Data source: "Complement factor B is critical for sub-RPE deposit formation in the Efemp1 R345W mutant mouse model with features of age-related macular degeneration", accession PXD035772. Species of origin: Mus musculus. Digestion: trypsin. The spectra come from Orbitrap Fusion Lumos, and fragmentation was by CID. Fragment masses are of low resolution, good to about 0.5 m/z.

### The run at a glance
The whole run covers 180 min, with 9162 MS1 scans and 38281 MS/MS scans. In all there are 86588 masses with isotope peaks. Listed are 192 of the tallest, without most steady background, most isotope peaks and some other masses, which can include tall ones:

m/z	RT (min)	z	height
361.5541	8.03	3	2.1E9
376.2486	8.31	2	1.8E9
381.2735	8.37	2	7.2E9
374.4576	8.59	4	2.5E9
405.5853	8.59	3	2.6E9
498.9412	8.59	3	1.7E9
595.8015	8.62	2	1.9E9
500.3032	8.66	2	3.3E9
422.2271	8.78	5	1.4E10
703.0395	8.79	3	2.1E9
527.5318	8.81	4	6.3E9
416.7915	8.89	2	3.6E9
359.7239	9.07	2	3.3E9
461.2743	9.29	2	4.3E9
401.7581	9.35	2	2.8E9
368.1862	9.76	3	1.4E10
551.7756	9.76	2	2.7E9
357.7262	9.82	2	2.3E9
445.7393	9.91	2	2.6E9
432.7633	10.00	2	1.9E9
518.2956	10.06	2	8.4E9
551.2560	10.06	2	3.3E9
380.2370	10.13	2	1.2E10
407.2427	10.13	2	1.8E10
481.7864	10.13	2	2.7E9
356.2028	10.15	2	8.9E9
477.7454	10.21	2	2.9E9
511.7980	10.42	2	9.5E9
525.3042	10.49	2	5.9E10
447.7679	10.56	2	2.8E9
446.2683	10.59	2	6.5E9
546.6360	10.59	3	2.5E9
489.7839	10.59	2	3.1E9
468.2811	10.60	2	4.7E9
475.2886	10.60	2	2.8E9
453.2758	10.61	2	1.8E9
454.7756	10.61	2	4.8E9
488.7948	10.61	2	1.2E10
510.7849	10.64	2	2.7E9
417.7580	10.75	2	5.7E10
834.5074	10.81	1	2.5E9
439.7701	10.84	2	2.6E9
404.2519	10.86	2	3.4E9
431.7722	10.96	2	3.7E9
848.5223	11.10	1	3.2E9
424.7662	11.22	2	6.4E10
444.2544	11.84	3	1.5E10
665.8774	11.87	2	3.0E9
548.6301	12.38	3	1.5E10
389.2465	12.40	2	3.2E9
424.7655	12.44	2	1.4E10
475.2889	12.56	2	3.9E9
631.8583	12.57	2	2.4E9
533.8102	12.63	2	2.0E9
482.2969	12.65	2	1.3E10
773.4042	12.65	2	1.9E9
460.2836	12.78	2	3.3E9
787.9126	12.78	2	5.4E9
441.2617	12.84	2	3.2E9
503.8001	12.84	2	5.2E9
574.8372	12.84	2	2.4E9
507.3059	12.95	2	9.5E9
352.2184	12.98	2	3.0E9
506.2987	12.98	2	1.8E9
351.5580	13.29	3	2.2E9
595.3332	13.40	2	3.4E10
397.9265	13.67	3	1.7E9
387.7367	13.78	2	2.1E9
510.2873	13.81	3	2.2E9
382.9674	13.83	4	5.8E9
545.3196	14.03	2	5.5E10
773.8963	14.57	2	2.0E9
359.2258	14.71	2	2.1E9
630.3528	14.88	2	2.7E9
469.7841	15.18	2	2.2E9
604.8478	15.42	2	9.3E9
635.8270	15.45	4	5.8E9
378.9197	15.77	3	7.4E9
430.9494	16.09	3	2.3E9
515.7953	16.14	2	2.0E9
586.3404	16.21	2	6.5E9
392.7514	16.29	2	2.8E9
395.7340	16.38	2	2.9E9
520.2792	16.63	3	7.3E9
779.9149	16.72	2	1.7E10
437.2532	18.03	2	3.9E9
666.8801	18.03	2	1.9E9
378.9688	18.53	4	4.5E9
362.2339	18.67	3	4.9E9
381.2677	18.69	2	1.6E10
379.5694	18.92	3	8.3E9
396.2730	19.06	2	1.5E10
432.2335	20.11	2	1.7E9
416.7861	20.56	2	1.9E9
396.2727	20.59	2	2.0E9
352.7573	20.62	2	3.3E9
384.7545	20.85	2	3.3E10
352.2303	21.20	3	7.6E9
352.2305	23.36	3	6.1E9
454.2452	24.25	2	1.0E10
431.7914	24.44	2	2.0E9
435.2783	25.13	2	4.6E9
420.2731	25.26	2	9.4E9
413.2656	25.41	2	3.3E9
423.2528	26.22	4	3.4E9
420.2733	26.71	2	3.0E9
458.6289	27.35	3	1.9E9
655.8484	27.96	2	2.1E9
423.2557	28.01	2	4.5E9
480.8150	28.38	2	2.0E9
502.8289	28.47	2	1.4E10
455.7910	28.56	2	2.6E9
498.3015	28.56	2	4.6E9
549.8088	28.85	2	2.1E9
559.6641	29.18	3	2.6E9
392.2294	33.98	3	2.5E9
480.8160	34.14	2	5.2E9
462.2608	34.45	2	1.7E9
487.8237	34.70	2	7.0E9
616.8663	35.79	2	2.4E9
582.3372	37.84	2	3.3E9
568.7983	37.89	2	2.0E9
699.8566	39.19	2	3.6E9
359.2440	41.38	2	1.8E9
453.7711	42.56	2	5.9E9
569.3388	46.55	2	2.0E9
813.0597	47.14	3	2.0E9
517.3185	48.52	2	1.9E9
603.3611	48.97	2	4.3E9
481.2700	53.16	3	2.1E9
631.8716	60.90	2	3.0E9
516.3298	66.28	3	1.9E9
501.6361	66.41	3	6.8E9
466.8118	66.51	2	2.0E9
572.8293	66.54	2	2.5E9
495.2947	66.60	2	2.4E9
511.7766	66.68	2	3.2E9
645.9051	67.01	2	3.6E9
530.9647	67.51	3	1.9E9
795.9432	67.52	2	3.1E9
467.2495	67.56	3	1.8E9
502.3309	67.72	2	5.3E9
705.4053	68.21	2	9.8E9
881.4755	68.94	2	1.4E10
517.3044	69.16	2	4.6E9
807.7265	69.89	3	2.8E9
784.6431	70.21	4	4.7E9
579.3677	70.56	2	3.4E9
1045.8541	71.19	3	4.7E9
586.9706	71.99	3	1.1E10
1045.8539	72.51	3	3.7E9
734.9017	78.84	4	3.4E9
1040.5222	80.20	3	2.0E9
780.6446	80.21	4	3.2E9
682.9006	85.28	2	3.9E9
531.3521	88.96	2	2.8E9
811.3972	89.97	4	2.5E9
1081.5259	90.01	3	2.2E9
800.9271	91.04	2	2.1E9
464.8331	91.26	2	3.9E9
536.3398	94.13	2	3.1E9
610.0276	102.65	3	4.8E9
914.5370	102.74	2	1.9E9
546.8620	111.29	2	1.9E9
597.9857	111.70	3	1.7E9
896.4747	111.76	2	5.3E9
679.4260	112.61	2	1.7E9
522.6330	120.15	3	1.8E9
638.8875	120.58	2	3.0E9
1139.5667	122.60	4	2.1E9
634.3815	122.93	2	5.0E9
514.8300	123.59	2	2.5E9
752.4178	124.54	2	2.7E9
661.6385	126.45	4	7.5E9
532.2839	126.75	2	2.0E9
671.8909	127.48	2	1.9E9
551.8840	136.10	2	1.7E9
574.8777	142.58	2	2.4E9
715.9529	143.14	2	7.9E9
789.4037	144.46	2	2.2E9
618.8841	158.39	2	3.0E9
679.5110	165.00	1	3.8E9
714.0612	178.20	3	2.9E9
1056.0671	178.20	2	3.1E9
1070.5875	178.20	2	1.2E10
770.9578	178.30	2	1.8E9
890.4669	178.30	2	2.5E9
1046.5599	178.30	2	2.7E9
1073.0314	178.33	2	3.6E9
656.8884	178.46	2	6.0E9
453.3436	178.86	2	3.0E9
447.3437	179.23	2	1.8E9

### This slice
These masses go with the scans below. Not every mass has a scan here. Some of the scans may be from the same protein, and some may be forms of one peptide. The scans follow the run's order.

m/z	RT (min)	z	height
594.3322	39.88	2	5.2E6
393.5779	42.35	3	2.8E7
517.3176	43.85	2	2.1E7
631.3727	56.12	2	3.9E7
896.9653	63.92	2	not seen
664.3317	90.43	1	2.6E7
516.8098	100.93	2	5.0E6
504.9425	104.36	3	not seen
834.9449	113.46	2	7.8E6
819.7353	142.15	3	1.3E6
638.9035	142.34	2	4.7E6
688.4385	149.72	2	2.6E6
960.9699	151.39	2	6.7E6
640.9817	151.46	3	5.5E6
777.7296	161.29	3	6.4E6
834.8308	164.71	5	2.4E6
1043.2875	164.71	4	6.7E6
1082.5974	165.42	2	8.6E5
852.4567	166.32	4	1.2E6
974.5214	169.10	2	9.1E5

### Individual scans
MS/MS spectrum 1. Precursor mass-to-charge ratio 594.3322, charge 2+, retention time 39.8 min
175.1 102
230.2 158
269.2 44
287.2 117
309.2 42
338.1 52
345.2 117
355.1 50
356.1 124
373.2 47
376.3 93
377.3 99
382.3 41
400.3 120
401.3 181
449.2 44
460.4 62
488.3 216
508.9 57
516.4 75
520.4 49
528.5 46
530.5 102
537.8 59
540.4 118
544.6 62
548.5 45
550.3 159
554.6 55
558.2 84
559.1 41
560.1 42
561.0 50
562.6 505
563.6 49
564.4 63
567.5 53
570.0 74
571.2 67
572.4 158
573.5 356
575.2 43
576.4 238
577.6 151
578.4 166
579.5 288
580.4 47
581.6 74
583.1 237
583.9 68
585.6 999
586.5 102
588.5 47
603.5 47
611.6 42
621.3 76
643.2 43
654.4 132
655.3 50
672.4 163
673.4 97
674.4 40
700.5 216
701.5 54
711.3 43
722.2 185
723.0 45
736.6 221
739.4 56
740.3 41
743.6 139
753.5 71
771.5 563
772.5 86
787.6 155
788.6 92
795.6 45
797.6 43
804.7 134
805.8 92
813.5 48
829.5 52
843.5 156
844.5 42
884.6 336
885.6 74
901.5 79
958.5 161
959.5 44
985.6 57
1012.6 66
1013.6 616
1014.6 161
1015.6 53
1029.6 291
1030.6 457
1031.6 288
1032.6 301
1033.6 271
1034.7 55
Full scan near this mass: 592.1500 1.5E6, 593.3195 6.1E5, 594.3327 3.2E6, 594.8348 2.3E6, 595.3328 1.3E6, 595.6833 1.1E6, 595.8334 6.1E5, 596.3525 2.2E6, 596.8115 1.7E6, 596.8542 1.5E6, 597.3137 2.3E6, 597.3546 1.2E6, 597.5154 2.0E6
Proposed peptide: [TMT6plex]-GNSPSVLER - firm, 99%
Peak assignments:
175.1: y1
516.4: y4
700.5: y6
787.6: y7
901.5: y8
287.2: b1
401.3: b2
488.3: b3
672.4: b5
771.5: b6
884.6: b7
1013.6: b8
400.3: y3-NH3
654.4: b5-H2O
753.5: b6-H2O
373.2: a2
460.4: a3
985.6: a8
585.6: precursor-H2O^2
655.3: b5-H2O isotope
701.5: y6 isotope
772.5: b6 isotope
788.6: y7 isotope
885.6: b7 isotope
1014.6: b8 isotope

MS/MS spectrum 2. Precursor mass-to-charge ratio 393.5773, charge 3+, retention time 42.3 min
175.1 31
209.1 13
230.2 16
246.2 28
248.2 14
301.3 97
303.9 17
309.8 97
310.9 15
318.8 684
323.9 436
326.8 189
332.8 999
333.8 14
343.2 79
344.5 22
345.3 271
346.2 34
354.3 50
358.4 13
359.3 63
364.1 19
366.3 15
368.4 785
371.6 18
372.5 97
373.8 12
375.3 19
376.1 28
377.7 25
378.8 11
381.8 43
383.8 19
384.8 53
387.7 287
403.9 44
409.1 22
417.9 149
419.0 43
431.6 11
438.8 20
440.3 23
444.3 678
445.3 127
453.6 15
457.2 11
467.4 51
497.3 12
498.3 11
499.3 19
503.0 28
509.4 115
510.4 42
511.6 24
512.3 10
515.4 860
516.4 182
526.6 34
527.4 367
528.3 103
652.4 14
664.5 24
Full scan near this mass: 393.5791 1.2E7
Proposed peptide: [TMT6plex]-IPSHAVVAR - firm, 99%
Peak assignments:
175.1: y1
246.2: y2
345.3: y3
444.3: y4
515.4: y5
326.8: y6^2
343.2: b1
440.3: b2
527.4: b3
664.5: b4
332.8: b4^2
368.4: b5^2
417.9: b6^2
467.4: b7^2
503.0: b8^2
509.4: b3-H2O
323.9: b4-H2O^2
387.7: precursor-H2O^3
445.3: y4 isotope
510.4: b3-H2O isotope
516.4: y5 isotope
528.3: b3 isotope

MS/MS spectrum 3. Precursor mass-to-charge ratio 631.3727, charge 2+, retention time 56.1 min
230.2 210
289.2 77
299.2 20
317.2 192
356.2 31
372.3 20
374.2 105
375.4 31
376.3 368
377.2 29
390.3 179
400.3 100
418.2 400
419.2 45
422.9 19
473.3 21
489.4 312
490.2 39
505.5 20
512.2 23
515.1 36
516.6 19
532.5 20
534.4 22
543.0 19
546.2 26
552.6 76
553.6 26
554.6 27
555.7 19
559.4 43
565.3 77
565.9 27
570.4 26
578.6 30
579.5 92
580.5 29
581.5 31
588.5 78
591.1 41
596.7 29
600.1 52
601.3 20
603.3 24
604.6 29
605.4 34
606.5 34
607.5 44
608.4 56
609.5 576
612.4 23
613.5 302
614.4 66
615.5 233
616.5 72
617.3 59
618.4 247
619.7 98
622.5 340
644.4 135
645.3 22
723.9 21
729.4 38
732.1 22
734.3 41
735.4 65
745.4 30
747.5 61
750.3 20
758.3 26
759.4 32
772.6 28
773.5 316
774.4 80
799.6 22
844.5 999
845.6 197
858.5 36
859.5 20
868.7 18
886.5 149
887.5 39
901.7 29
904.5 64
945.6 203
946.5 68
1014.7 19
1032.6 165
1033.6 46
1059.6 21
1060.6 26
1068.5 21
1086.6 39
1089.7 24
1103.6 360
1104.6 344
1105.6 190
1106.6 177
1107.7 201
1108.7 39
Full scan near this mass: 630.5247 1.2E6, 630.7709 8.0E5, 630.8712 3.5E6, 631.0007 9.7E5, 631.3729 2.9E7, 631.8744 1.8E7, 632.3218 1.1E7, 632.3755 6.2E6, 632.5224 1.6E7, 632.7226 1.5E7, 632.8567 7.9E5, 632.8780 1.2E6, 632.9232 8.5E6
Proposed peptide: [TMT6plex]-STPEELK[TMT6plex] - tentative, 40% or [TMT6plex]-TSPEELK[TMT6plex] - speculative, 35%
The peaks leave doubt about the order of one residue pair.
Peak assignments (first sequence):
376.3: y1
489.4: y2
618.4: y3
747.5: y4
374.2: y4^2
844.5: y5
945.6: y6
317.2: b1
418.2: b2
644.4: b4
773.5: b5
886.5: b6
400.3: b2-H2O
289.2: a1
390.3: a2
745.4: a5
858.5: a6
622.5: precursor-H2O^2
377.2: y1 isotope
419.2: b2 isotope
490.2: y2 isotope
645.3: b4 isotope
774.4: b5 isotope
845.6: y5 isotope
887.5: b6 isotope
946.5: y6 isotope

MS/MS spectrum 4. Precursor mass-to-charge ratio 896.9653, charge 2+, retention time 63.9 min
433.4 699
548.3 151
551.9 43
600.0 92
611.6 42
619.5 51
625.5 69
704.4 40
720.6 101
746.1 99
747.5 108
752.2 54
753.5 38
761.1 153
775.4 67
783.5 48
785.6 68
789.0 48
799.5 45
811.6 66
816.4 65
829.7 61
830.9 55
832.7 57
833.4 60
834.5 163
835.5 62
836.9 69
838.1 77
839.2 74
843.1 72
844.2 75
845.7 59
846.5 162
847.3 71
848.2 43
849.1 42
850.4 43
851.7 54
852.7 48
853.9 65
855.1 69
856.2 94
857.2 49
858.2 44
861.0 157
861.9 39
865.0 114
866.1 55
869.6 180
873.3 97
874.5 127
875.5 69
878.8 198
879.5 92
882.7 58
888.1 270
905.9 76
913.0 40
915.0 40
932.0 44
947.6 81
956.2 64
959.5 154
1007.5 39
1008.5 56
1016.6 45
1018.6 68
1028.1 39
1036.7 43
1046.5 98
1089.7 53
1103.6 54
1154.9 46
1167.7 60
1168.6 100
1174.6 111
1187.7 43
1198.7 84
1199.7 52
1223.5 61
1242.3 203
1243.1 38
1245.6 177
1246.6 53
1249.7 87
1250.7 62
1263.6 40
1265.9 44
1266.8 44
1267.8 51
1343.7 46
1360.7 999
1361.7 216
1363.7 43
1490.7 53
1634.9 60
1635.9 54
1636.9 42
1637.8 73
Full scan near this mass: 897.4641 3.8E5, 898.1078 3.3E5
Proposed peptide: [TMT6plex]-AENC[Carbamidomethyl]AALSGAAN[Deamidated]GK[TMT6plex] - firm, 99%
Peak assignments:
433.4: y2
548.3: y3
619.5: y4
747.5: y6
834.5: y7
947.6: y8
1018.6: y9
1089.7: y10
1249.7: y11
1363.7: y12
704.4: b4
775.4: b5
846.5: b6
959.5: b7
1046.5: b8
1103.6: b9
1174.6: b10
1245.6: b11
1360.7: b12
816.4: y7-H2O
1343.7: b12-NH3
888.1: precursor-H2O^2
835.5: y7 isotope
847.3: b6 isotope
1246.6: b11 isotope
1250.7: y11 isotope
1361.7: b12 isotope

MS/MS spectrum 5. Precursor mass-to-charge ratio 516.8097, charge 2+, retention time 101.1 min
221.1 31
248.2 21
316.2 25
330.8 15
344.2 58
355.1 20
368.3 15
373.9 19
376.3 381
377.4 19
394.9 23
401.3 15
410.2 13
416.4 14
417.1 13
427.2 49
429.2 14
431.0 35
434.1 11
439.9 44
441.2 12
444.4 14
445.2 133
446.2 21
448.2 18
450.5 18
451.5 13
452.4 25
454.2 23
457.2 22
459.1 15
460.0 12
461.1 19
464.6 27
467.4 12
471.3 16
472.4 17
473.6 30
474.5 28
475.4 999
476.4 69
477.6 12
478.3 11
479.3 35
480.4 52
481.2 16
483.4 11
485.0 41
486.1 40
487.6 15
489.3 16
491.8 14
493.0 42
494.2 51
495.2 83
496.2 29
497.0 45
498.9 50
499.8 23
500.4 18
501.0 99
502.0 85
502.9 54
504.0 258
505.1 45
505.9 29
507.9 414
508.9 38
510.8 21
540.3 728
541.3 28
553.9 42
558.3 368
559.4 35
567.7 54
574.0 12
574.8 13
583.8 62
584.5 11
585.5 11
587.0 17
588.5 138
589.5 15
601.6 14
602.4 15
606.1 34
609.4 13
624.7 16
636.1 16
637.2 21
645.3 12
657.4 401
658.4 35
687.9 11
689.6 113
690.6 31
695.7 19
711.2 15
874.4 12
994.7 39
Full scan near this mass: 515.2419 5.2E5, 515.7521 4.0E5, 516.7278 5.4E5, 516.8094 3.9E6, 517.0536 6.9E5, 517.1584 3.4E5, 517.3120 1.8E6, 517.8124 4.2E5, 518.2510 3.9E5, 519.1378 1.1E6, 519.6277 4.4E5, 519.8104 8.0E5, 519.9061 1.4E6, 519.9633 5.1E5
Proposed peptide: [Acetyl]-SDVTIVK[TMT6plex] - firm, 99%
Peak assignments:
376.3: y1
475.4: y2
588.5: y3
689.6: y4
394.9: y5^2
344.2: b3
445.2: b4
558.3: b5
657.4: b6
427.2: b4-H2O
540.3: b5-H2O
316.2: a3
507.9: precursor-H2O^2
377.4: y1 isotope
446.2: b4 isotope
476.4: y2 isotope
541.3: b5-H2O isotope
559.4: b5 isotope
589.5: y3 isotope
658.4: b6 isotope
690.6: y4 isotope

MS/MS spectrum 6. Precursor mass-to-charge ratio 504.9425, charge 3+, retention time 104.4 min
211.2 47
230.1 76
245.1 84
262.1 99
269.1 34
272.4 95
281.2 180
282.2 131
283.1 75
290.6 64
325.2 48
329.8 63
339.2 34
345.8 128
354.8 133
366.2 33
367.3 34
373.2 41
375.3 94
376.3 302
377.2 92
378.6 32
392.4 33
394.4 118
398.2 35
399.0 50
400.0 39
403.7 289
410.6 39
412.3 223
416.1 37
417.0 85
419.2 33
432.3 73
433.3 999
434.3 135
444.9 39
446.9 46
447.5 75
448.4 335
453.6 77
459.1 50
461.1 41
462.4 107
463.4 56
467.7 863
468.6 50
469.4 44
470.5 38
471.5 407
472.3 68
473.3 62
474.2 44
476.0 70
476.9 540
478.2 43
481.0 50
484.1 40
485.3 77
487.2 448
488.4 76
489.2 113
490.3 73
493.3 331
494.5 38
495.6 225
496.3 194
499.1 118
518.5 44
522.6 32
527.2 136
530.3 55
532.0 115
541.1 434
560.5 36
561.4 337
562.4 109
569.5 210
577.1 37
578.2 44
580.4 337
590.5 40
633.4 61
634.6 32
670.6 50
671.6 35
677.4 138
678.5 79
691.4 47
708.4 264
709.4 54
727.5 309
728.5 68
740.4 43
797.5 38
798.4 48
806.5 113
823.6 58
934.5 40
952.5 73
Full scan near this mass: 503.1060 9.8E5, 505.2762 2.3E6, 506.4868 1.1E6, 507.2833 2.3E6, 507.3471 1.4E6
Proposed peptide: [TMT6plex]-FALM[Oxidation]DEQGK[TMT6plex] - firm, 99%
Peak assignments:
376.3: y1
433.3: y2
448.4: b2
708.4: b4
354.8: b4^2
412.3: b5^2
541.1: b7^2
569.5: b8^2
394.4: y5-H2O^2
532.0: b7-H2O^2
281.2: y3^2 or b3^2
345.8: y4^2 or b4-H2O^2
467.7: b6-H2O^2 or y6-H2O^2
476.9: y6^2 or b6^2
561.4: y3 or b3
499.1: precursor-H2O^3
377.2: y1 isotope
434.3: y2 isotope
709.4: b4 isotope

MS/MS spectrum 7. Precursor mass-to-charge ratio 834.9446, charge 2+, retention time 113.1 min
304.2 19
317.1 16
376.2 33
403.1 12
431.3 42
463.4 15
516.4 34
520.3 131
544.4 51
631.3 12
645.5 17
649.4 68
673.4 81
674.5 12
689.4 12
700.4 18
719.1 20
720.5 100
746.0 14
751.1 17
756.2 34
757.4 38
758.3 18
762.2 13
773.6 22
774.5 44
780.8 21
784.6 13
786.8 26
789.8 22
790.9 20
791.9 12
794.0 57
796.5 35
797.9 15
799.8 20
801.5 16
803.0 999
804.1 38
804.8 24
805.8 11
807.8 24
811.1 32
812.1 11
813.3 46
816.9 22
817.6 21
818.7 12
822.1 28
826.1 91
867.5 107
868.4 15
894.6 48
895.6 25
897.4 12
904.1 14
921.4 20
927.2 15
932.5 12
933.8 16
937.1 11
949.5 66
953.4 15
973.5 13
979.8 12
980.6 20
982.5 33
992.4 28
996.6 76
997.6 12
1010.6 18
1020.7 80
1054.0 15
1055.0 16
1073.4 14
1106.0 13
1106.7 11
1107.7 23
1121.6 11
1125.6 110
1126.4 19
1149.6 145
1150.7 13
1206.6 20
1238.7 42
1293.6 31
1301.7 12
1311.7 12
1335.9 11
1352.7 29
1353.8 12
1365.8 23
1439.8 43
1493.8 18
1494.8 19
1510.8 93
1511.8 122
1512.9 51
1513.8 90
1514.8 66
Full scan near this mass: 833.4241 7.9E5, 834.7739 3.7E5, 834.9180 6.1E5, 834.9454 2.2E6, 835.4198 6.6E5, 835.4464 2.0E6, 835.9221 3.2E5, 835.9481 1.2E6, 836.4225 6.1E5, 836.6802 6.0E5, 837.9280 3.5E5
Proposed peptide: [TMT6plex]-SNIEEFAEGSK[TMT6plex] - firm, 99%
Peak assignments:
376.2: y1
520.3: y3
649.4: y4
720.5: y5
867.5: y6
996.6: y7
1125.6: y8
1238.7: y9
1352.7: y10
431.3: b2
544.4: b3
673.4: b4
949.5: b6
1020.7: b7
1149.6: b8
1206.6: b9
1293.6: b10
1107.7: y8-H2O
516.4: a3
774.5: a5
826.1: precursor-H2O^2
674.5: b4 isotope
868.4: y6 isotope
997.6: y7 isotope
1126.4: y8 isotope
1150.7: b8 isotope
1353.8: y10 isotope

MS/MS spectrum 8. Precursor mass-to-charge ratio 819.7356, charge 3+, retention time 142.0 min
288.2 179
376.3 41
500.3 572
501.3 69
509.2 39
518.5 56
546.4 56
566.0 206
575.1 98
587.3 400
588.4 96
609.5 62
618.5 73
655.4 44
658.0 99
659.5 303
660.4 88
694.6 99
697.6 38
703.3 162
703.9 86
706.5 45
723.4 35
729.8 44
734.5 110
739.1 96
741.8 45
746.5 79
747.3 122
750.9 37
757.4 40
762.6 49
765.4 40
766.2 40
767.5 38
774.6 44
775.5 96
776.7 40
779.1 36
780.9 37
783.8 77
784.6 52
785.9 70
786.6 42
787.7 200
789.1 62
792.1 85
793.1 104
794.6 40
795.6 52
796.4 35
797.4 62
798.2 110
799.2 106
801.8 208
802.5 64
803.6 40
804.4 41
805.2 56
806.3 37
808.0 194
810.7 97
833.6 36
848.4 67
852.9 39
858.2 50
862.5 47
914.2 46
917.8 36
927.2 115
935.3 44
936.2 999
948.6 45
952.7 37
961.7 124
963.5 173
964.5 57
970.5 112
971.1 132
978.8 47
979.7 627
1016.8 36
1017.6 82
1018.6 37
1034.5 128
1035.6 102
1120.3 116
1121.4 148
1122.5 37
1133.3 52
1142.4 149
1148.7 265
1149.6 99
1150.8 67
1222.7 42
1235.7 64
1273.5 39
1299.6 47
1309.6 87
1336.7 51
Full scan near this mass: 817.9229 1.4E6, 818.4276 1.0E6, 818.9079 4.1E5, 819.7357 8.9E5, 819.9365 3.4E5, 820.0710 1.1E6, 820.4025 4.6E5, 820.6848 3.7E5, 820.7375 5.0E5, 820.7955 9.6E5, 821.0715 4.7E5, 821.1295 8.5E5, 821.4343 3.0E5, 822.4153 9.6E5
Proposed peptide: [TMT6plex]-SASAISSDSISTSADNFSPDLR - firm, 99%
Peak assignments:
288.2: y2
500.3: y4
587.3: y5
734.5: y6
848.4: y7
963.5: y8
1034.5: y9
1121.4: y10
1222.7: y11
1309.6: y12
655.4: y12^2
546.4: b4
659.5: b5
746.5: b6
948.6: b8
1148.7: b10
1235.7: b11
1336.7: b12
862.5: b16^2
936.2: b17^2
979.7: b18^2
1142.4: b21^2
739.1: b14-H2O^2
927.2: b17-H2O^2
970.5: b18-H2O^2
501.3: y4 isotope
588.4: y5 isotope
660.4: b5 isotope
964.5: y8 isotope
1122.5: y10 isotope
1149.6: b10 isotope

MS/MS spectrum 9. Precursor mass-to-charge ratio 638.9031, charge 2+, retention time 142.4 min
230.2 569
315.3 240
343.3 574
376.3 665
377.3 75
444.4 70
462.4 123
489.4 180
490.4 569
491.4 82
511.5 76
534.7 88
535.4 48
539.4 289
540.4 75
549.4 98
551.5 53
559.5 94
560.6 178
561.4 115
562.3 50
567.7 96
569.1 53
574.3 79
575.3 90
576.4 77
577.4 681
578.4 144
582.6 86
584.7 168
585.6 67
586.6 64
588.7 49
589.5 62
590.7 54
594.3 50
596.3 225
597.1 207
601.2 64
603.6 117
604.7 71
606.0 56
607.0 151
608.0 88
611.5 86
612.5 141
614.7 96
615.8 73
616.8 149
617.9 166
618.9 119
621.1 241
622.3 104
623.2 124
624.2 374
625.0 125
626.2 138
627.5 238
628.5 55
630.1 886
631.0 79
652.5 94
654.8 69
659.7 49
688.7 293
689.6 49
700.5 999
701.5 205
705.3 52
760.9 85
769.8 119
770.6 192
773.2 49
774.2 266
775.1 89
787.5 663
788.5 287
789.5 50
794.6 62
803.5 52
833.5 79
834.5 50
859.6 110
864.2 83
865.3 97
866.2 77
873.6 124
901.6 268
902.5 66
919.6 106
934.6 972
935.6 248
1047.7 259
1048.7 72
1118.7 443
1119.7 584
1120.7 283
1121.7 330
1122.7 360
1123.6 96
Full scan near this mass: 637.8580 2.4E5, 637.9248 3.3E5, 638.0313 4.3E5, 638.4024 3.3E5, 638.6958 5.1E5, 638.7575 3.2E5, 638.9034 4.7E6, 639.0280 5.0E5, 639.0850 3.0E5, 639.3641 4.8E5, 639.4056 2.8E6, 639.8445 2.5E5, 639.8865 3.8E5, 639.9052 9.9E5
Proposed peptide: [TMT6plex]-LFSPNIK[TMT6plex] - good, 90%
Peak assignments:
376.3: y1
489.4: y2
603.6: y3
700.5: y4
787.5: y5
934.6: y6
343.3: b1
490.4: b2
577.4: b3
901.6: b6
559.5: b3-H2O
315.3: a1
462.4: a2
549.4: a3
873.6: a6
630.1: precursor-H2O^2
377.3: y1 isotope
491.4: b2 isotope
578.4: b3 isotope
701.5: y4 isotope
902.5: b6 isotope
935.6: y6 isotope

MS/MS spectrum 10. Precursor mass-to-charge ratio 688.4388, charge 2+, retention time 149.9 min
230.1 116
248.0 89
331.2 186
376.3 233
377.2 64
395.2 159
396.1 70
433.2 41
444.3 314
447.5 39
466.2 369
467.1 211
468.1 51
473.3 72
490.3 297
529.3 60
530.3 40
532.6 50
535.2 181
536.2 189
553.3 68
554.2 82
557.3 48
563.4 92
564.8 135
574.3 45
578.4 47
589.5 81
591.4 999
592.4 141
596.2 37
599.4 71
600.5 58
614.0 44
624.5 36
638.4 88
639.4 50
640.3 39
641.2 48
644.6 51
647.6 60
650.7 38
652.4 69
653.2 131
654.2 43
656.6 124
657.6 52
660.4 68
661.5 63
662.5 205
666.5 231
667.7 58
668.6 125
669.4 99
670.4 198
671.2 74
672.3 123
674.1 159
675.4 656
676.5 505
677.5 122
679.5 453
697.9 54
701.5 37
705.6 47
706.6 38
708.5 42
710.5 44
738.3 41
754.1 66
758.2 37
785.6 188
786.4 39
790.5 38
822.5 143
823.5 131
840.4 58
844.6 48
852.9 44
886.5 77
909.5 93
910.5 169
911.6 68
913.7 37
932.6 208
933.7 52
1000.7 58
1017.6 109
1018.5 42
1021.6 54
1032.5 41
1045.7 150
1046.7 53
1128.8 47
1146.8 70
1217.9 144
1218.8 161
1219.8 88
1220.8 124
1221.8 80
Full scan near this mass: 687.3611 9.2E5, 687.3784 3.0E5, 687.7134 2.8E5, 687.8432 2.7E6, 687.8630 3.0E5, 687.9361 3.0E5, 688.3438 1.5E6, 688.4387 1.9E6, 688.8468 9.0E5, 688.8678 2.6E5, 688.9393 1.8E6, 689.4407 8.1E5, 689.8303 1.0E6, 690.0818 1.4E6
Proposed peptide: [TMT6plex]-TLFVPVNK[TMT6plex] - good, 95%
Peak assignments:
376.3: y1
490.3: y2
589.5: y3
785.6: y5
932.6: y6
1045.7: y7
331.2: b1
444.3: b2
591.4: b3
886.5: b6
1000.7: b7
473.3: y2-NH3
563.4: a3
679.5: precursor-H2O^2
377.2: y1 isotope
592.4: b3 isotope
786.4: y5 isotope
933.7: y6 isotope
1046.7: y7 isotope

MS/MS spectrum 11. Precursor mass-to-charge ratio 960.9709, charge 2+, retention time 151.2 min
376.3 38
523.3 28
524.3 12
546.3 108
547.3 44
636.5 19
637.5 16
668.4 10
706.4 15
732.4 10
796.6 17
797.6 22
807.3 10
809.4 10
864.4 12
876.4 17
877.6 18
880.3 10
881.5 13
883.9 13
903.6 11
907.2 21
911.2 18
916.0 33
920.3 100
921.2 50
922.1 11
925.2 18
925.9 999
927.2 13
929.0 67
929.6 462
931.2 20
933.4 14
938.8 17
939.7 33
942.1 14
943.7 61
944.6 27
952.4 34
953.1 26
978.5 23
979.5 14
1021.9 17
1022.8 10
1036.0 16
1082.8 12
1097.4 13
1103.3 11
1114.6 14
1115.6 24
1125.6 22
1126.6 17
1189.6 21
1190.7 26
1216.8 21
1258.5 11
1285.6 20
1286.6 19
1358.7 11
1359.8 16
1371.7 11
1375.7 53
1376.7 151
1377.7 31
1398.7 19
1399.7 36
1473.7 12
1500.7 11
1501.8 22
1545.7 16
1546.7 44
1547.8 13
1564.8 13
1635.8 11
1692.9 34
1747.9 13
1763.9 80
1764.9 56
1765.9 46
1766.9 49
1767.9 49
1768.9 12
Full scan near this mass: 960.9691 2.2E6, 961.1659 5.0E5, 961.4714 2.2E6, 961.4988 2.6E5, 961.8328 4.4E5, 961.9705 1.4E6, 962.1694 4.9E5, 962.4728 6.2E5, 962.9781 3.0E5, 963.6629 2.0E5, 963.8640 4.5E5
Proposed peptide: [TMT6plex]-GGSDC[Carbamidomethyl]TGNFC[Carbamidomethyl]LFK[TMT6plex] - good, 90%
Peak assignments:
376.3: y1
523.3: y2
943.7: y5
1375.7: y9
546.3: b4
978.5: b8
1125.6: b9
1285.6: b10
524.3: y2 isotope
547.3: b4 isotope
944.6: y5 isotope
979.5: b8 isotope
1126.6: b9 isotope
1286.6: b10 isotope

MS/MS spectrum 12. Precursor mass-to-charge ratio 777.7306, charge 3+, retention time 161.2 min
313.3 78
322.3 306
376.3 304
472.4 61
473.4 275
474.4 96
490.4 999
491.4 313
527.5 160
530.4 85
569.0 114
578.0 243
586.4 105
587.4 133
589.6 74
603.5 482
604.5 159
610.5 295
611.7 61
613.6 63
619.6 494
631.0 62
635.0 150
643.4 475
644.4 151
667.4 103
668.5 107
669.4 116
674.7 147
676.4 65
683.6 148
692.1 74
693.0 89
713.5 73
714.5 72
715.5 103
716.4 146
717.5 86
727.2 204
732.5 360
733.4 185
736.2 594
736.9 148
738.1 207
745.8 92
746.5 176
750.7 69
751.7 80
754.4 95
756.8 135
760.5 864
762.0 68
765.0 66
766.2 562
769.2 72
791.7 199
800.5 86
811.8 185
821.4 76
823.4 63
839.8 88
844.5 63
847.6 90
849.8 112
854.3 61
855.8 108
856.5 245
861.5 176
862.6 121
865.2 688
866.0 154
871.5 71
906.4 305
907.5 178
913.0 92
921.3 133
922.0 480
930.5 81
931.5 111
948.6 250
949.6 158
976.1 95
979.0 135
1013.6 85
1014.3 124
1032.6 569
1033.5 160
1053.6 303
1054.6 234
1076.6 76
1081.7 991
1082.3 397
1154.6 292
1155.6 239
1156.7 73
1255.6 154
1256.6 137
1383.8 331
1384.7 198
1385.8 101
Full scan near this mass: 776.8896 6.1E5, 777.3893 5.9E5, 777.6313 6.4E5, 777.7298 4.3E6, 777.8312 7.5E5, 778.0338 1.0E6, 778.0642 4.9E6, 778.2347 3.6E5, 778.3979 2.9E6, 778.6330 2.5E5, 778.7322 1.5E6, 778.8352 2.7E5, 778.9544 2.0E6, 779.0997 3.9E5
Proposed peptide: [TMT6plex]-EVEEW[Trp->Kynurenin]FTTQSEELNK[TMT6plex] - good, 90%
Peak assignments:
376.3: y1
490.4: y2
603.5: y3
732.5: y4
861.5: y5
948.6: y6
1076.6: y7
589.6: y8^2
713.5: y10^2
587.4: b3
716.4: b4
906.4: b5
1053.6: b6
1154.6: b7
578.0: b7^2
1255.6: b8
1383.8: b9
736.2: b10^2
800.5: b11^2
865.2: b12^2
472.4: y2-H2O
473.4: y2-NH3
586.4: y3-NH3
715.5: y4-NH3
844.5: y5-NH3
930.5: y6-H2O
931.5: y6-NH3
631.0: y9-H2O^2
569.0: b7-H2O^2
619.6: b8-H2O^2
683.6: b9-H2O^2
474.4: y2-NH3 isotope
491.4: y2 isotope
604.5: y3 isotope
717.5: b4 isotope
733.4: y4 isotope
862.6: y5 isotope
907.5: b5 isotope
949.6: y6 isotope
1054.6: b6 isotope
1155.6: b7 isotope
1256.6: b8 isotope
1384.7: b9 isotope

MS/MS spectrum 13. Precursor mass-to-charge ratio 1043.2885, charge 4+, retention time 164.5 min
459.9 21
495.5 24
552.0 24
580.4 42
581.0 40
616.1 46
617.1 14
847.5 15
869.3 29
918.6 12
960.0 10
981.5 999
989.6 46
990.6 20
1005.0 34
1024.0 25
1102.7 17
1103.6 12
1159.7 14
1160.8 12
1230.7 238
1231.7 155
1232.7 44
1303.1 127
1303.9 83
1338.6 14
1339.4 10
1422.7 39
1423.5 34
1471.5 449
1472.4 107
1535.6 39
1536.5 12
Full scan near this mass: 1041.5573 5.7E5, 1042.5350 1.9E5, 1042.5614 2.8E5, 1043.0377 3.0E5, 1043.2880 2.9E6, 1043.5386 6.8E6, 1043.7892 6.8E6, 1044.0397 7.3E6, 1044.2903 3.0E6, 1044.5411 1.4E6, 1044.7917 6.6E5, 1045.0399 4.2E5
Proposed peptide: [TMT6plex]-EEETEAAIGAPPAAPEGPETK[TMT6plex]PVLM[Oxidation]PLTEGPGAEGPR - good, 90%
Peak assignments:
1303.1: y23^2
847.5: b5
918.6: b6
459.9: b6^2
989.6: b7
495.5: b7^2
1102.7: b8
552.0: b8^2
1159.7: b9
580.4: b9^2
1230.7: b10
616.1: b10^2
990.6: b7 isotope
1103.6: b8 isotope
1160.8: b9 isotope
1231.7: b10 isotope

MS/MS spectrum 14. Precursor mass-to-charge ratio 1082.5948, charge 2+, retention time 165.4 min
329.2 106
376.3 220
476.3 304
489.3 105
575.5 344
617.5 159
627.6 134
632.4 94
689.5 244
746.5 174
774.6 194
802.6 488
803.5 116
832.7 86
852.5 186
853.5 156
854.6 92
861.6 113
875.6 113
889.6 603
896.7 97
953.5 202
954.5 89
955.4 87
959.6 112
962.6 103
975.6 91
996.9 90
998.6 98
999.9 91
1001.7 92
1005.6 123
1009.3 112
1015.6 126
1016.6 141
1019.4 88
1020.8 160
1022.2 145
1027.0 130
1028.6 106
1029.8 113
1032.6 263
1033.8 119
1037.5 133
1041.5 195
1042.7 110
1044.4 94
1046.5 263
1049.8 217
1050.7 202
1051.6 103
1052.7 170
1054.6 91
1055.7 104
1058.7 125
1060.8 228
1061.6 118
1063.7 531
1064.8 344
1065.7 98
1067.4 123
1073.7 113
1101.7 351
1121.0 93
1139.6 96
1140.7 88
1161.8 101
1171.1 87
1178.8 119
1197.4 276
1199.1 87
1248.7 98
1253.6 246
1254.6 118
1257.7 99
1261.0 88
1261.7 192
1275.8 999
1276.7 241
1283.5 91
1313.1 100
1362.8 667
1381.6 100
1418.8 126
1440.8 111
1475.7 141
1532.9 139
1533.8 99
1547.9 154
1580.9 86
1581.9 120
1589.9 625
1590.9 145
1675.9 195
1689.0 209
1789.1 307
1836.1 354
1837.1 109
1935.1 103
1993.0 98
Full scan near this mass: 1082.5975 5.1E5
Proposed peptide: [TMT6plex]-VFVGGLSPDTSEEQIK[TMT6plex] - firm, 99%
Peak assignments:
376.3: y1
489.3: y2
617.5: y3
746.5: y4
875.6: y5
962.6: y6
1063.7: y7
1178.8: y8
1275.8: y9
1362.8: y10
1475.7: y11
1532.9: y12
1589.9: y13
1689.0: y14
1836.1: y15
329.2: b1
476.3: b2
575.5: b3
632.4: b4
689.5: b5
802.6: b6
889.6: b7
1101.7: b9
1418.8: b12
1547.9: b13
1675.9: b14
1789.1: b15
1257.7: y9-H2O
774.6: a6
861.6: a7
803.5: b6 isotope
1064.8: y7 isotope
1276.7: y9 isotope
1533.8: y12 isotope
1590.9: y13 isotope
1837.1: y15 isotope

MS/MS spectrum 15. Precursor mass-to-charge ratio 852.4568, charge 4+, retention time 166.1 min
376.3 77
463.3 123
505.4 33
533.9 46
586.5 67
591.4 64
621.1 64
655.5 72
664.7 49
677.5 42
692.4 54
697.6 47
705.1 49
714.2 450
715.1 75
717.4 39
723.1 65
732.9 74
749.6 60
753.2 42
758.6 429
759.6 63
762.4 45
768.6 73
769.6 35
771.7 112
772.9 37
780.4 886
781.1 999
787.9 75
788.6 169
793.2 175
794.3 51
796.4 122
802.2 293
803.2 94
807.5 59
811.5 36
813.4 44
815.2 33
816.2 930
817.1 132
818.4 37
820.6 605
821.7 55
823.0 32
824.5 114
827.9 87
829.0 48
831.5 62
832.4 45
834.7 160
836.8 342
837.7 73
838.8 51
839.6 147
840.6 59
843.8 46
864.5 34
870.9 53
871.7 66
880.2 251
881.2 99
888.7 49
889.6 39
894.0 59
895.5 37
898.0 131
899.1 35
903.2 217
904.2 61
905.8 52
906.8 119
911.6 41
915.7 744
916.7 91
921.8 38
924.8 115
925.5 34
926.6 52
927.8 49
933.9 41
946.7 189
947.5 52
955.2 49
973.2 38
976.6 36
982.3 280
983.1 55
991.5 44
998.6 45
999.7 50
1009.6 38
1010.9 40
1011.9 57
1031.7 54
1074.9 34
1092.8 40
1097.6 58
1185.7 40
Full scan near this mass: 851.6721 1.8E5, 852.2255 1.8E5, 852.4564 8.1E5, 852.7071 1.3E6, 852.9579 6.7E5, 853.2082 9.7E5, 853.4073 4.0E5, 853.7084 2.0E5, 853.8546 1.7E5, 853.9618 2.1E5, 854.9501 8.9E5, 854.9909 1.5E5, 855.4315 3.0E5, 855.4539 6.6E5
Proposed peptide: [TMT6plex]-VLAALAASTGSSSVASSSAPPAASSGQATTQSK[TMT6plex] - firm, 99%
Peak assignments:
376.3: y1
463.3: y2
591.4: y3
692.4: y4
864.5: y6
780.4: y14^2
816.2: y15^2
903.2: y17^2
946.7: y18^2
982.3: y19^2
697.6: b5
768.6: b6
839.6: b7
926.6: b8
758.6: b15^2
802.2: b16^2
924.8: b19^2
836.8: b17-H2O^2
880.2: b18-H2O^2
915.7: b19-H2O^2
793.2: b16-H2O^2 or y5
769.6: b6 isotope
840.6: b7 isotope

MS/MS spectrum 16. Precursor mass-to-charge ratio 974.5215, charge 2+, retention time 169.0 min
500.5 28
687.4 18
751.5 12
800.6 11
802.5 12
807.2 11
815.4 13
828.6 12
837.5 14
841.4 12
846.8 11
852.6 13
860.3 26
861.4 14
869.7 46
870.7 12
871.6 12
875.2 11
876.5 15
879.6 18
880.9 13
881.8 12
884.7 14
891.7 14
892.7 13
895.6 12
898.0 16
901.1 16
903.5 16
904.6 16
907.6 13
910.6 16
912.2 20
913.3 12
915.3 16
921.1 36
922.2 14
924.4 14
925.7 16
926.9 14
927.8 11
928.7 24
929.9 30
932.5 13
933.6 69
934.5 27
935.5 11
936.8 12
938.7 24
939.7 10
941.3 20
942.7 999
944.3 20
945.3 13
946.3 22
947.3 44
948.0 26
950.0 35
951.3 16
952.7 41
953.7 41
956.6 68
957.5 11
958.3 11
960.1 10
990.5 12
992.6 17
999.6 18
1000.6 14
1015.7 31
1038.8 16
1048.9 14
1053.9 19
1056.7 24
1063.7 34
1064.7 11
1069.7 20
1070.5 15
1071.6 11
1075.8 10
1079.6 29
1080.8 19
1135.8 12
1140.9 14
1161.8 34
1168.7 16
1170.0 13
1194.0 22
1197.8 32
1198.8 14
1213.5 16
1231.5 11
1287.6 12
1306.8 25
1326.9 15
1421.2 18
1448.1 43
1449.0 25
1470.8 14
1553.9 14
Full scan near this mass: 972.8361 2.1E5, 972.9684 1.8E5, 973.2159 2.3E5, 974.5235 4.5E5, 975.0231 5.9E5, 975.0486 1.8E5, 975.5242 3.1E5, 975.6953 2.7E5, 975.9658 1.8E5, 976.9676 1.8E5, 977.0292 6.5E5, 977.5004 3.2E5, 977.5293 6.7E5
Proposed peptide: [TMT6plex]-TM[Oxidation]GSEGALSPGGVASLLR - fair, 75%
Peak assignments:
869.7: y9
956.6: y10
1069.7: y11
1197.8: y13
1079.6: b9
938.7: y10-H2O
870.7: y9 isotope
939.7: y10-H2O isotope
957.5: y10 isotope
1070.5: y11 isotope
1198.8: y13 isotope

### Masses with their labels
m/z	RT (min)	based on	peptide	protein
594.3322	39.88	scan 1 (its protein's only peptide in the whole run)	[TMT6plex]-GNSPSVLER	Gpsm2 (rests on one peptide)
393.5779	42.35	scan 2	[TMT6plex]-IPSHAVVAR	Tf
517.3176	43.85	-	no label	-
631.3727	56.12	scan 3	[TMT6plex]-STPEELK[TMT6plex] (only a guess)	-
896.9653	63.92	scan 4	[TMT6plex]-AENC[Carbamidomethyl]AALSGAAN[Deamidated]GK[TMT6plex]	Clec3b
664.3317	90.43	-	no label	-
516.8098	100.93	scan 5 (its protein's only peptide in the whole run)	[Acetyl]-SDVTIVK[TMT6plex]	Akt3 (rests on one peptide)
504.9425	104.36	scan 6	[TMT6plex]-FALM[Oxidation]DEQGK[TMT6plex]	C4b (or a close relative)
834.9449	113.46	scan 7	[TMT6plex]-SNIEEFAEGSK[TMT6plex]	Hnrnpdl
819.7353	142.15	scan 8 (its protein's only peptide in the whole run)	[TMT6plex]-SASAISSDSISTSADNFSPDLR	Mtmr2 (rests on one peptide)
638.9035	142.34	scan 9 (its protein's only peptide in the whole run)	[TMT6plex]-LFSPNIK[TMT6plex]	Mon2 (rests on one peptide)
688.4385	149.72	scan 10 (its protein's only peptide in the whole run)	[TMT6plex]-TLFVPVNK[TMT6plex]	Stab1 (rests on one peptide)
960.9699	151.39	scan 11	[TMT6plex]-GGSDC[Carbamidomethyl]TGNFC[Carbamidomethyl]LFK[TMT6plex]	Tf
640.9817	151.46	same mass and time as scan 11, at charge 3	[TMT6plex]-GGSDC[Carbamidomethyl]TGNFC[Carbamidomethyl]LFK[TMT6plex]	Tf
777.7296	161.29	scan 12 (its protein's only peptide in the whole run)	[TMT6plex]-EVEEW[Trp->Kynurenin]FTTQSEELNK[TMT6plex]	Krt34 (or a close relative) (rests on one peptide)
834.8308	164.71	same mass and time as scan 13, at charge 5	[TMT6plex]-EEETEAAIGAPPAAPEGPETK[TMT6plex]PVLM[Oxidation]PLTEGPGAEGPR	Trim28
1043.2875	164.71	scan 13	[TMT6plex]-EEETEAAIGAPPAAPEGPETK[TMT6plex]PVLM[Oxidation]PLTEGPGAEGPR	Trim28
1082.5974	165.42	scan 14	[TMT6plex]-VFVGGLSPDTSEEQIK[TMT6plex]	Hnrnpdl
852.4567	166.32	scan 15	[TMT6plex]-VLAALAASTGSSSVASSSAPPAASSGQATTQSK[TMT6plex]	Ubr4
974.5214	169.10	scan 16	[TMT6plex]-TM[Oxidation]GSEGALSPGGVASLLR (uncertain)	C4b, if the peptide is right

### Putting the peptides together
- Scans 2 and 11: 2 peptides of Serotransferrin (Tf, Q921I1). These scans cover residues 265-273 and 629-641 of its 697 residues.
- Scans 7 and 14: 2 peptides of Heterogeneous nuclear ribonucleoprotein D-like (Hnrnpdl, Q9Z130). These scans cover residues 8-18 and 116-131 of its 301 residues.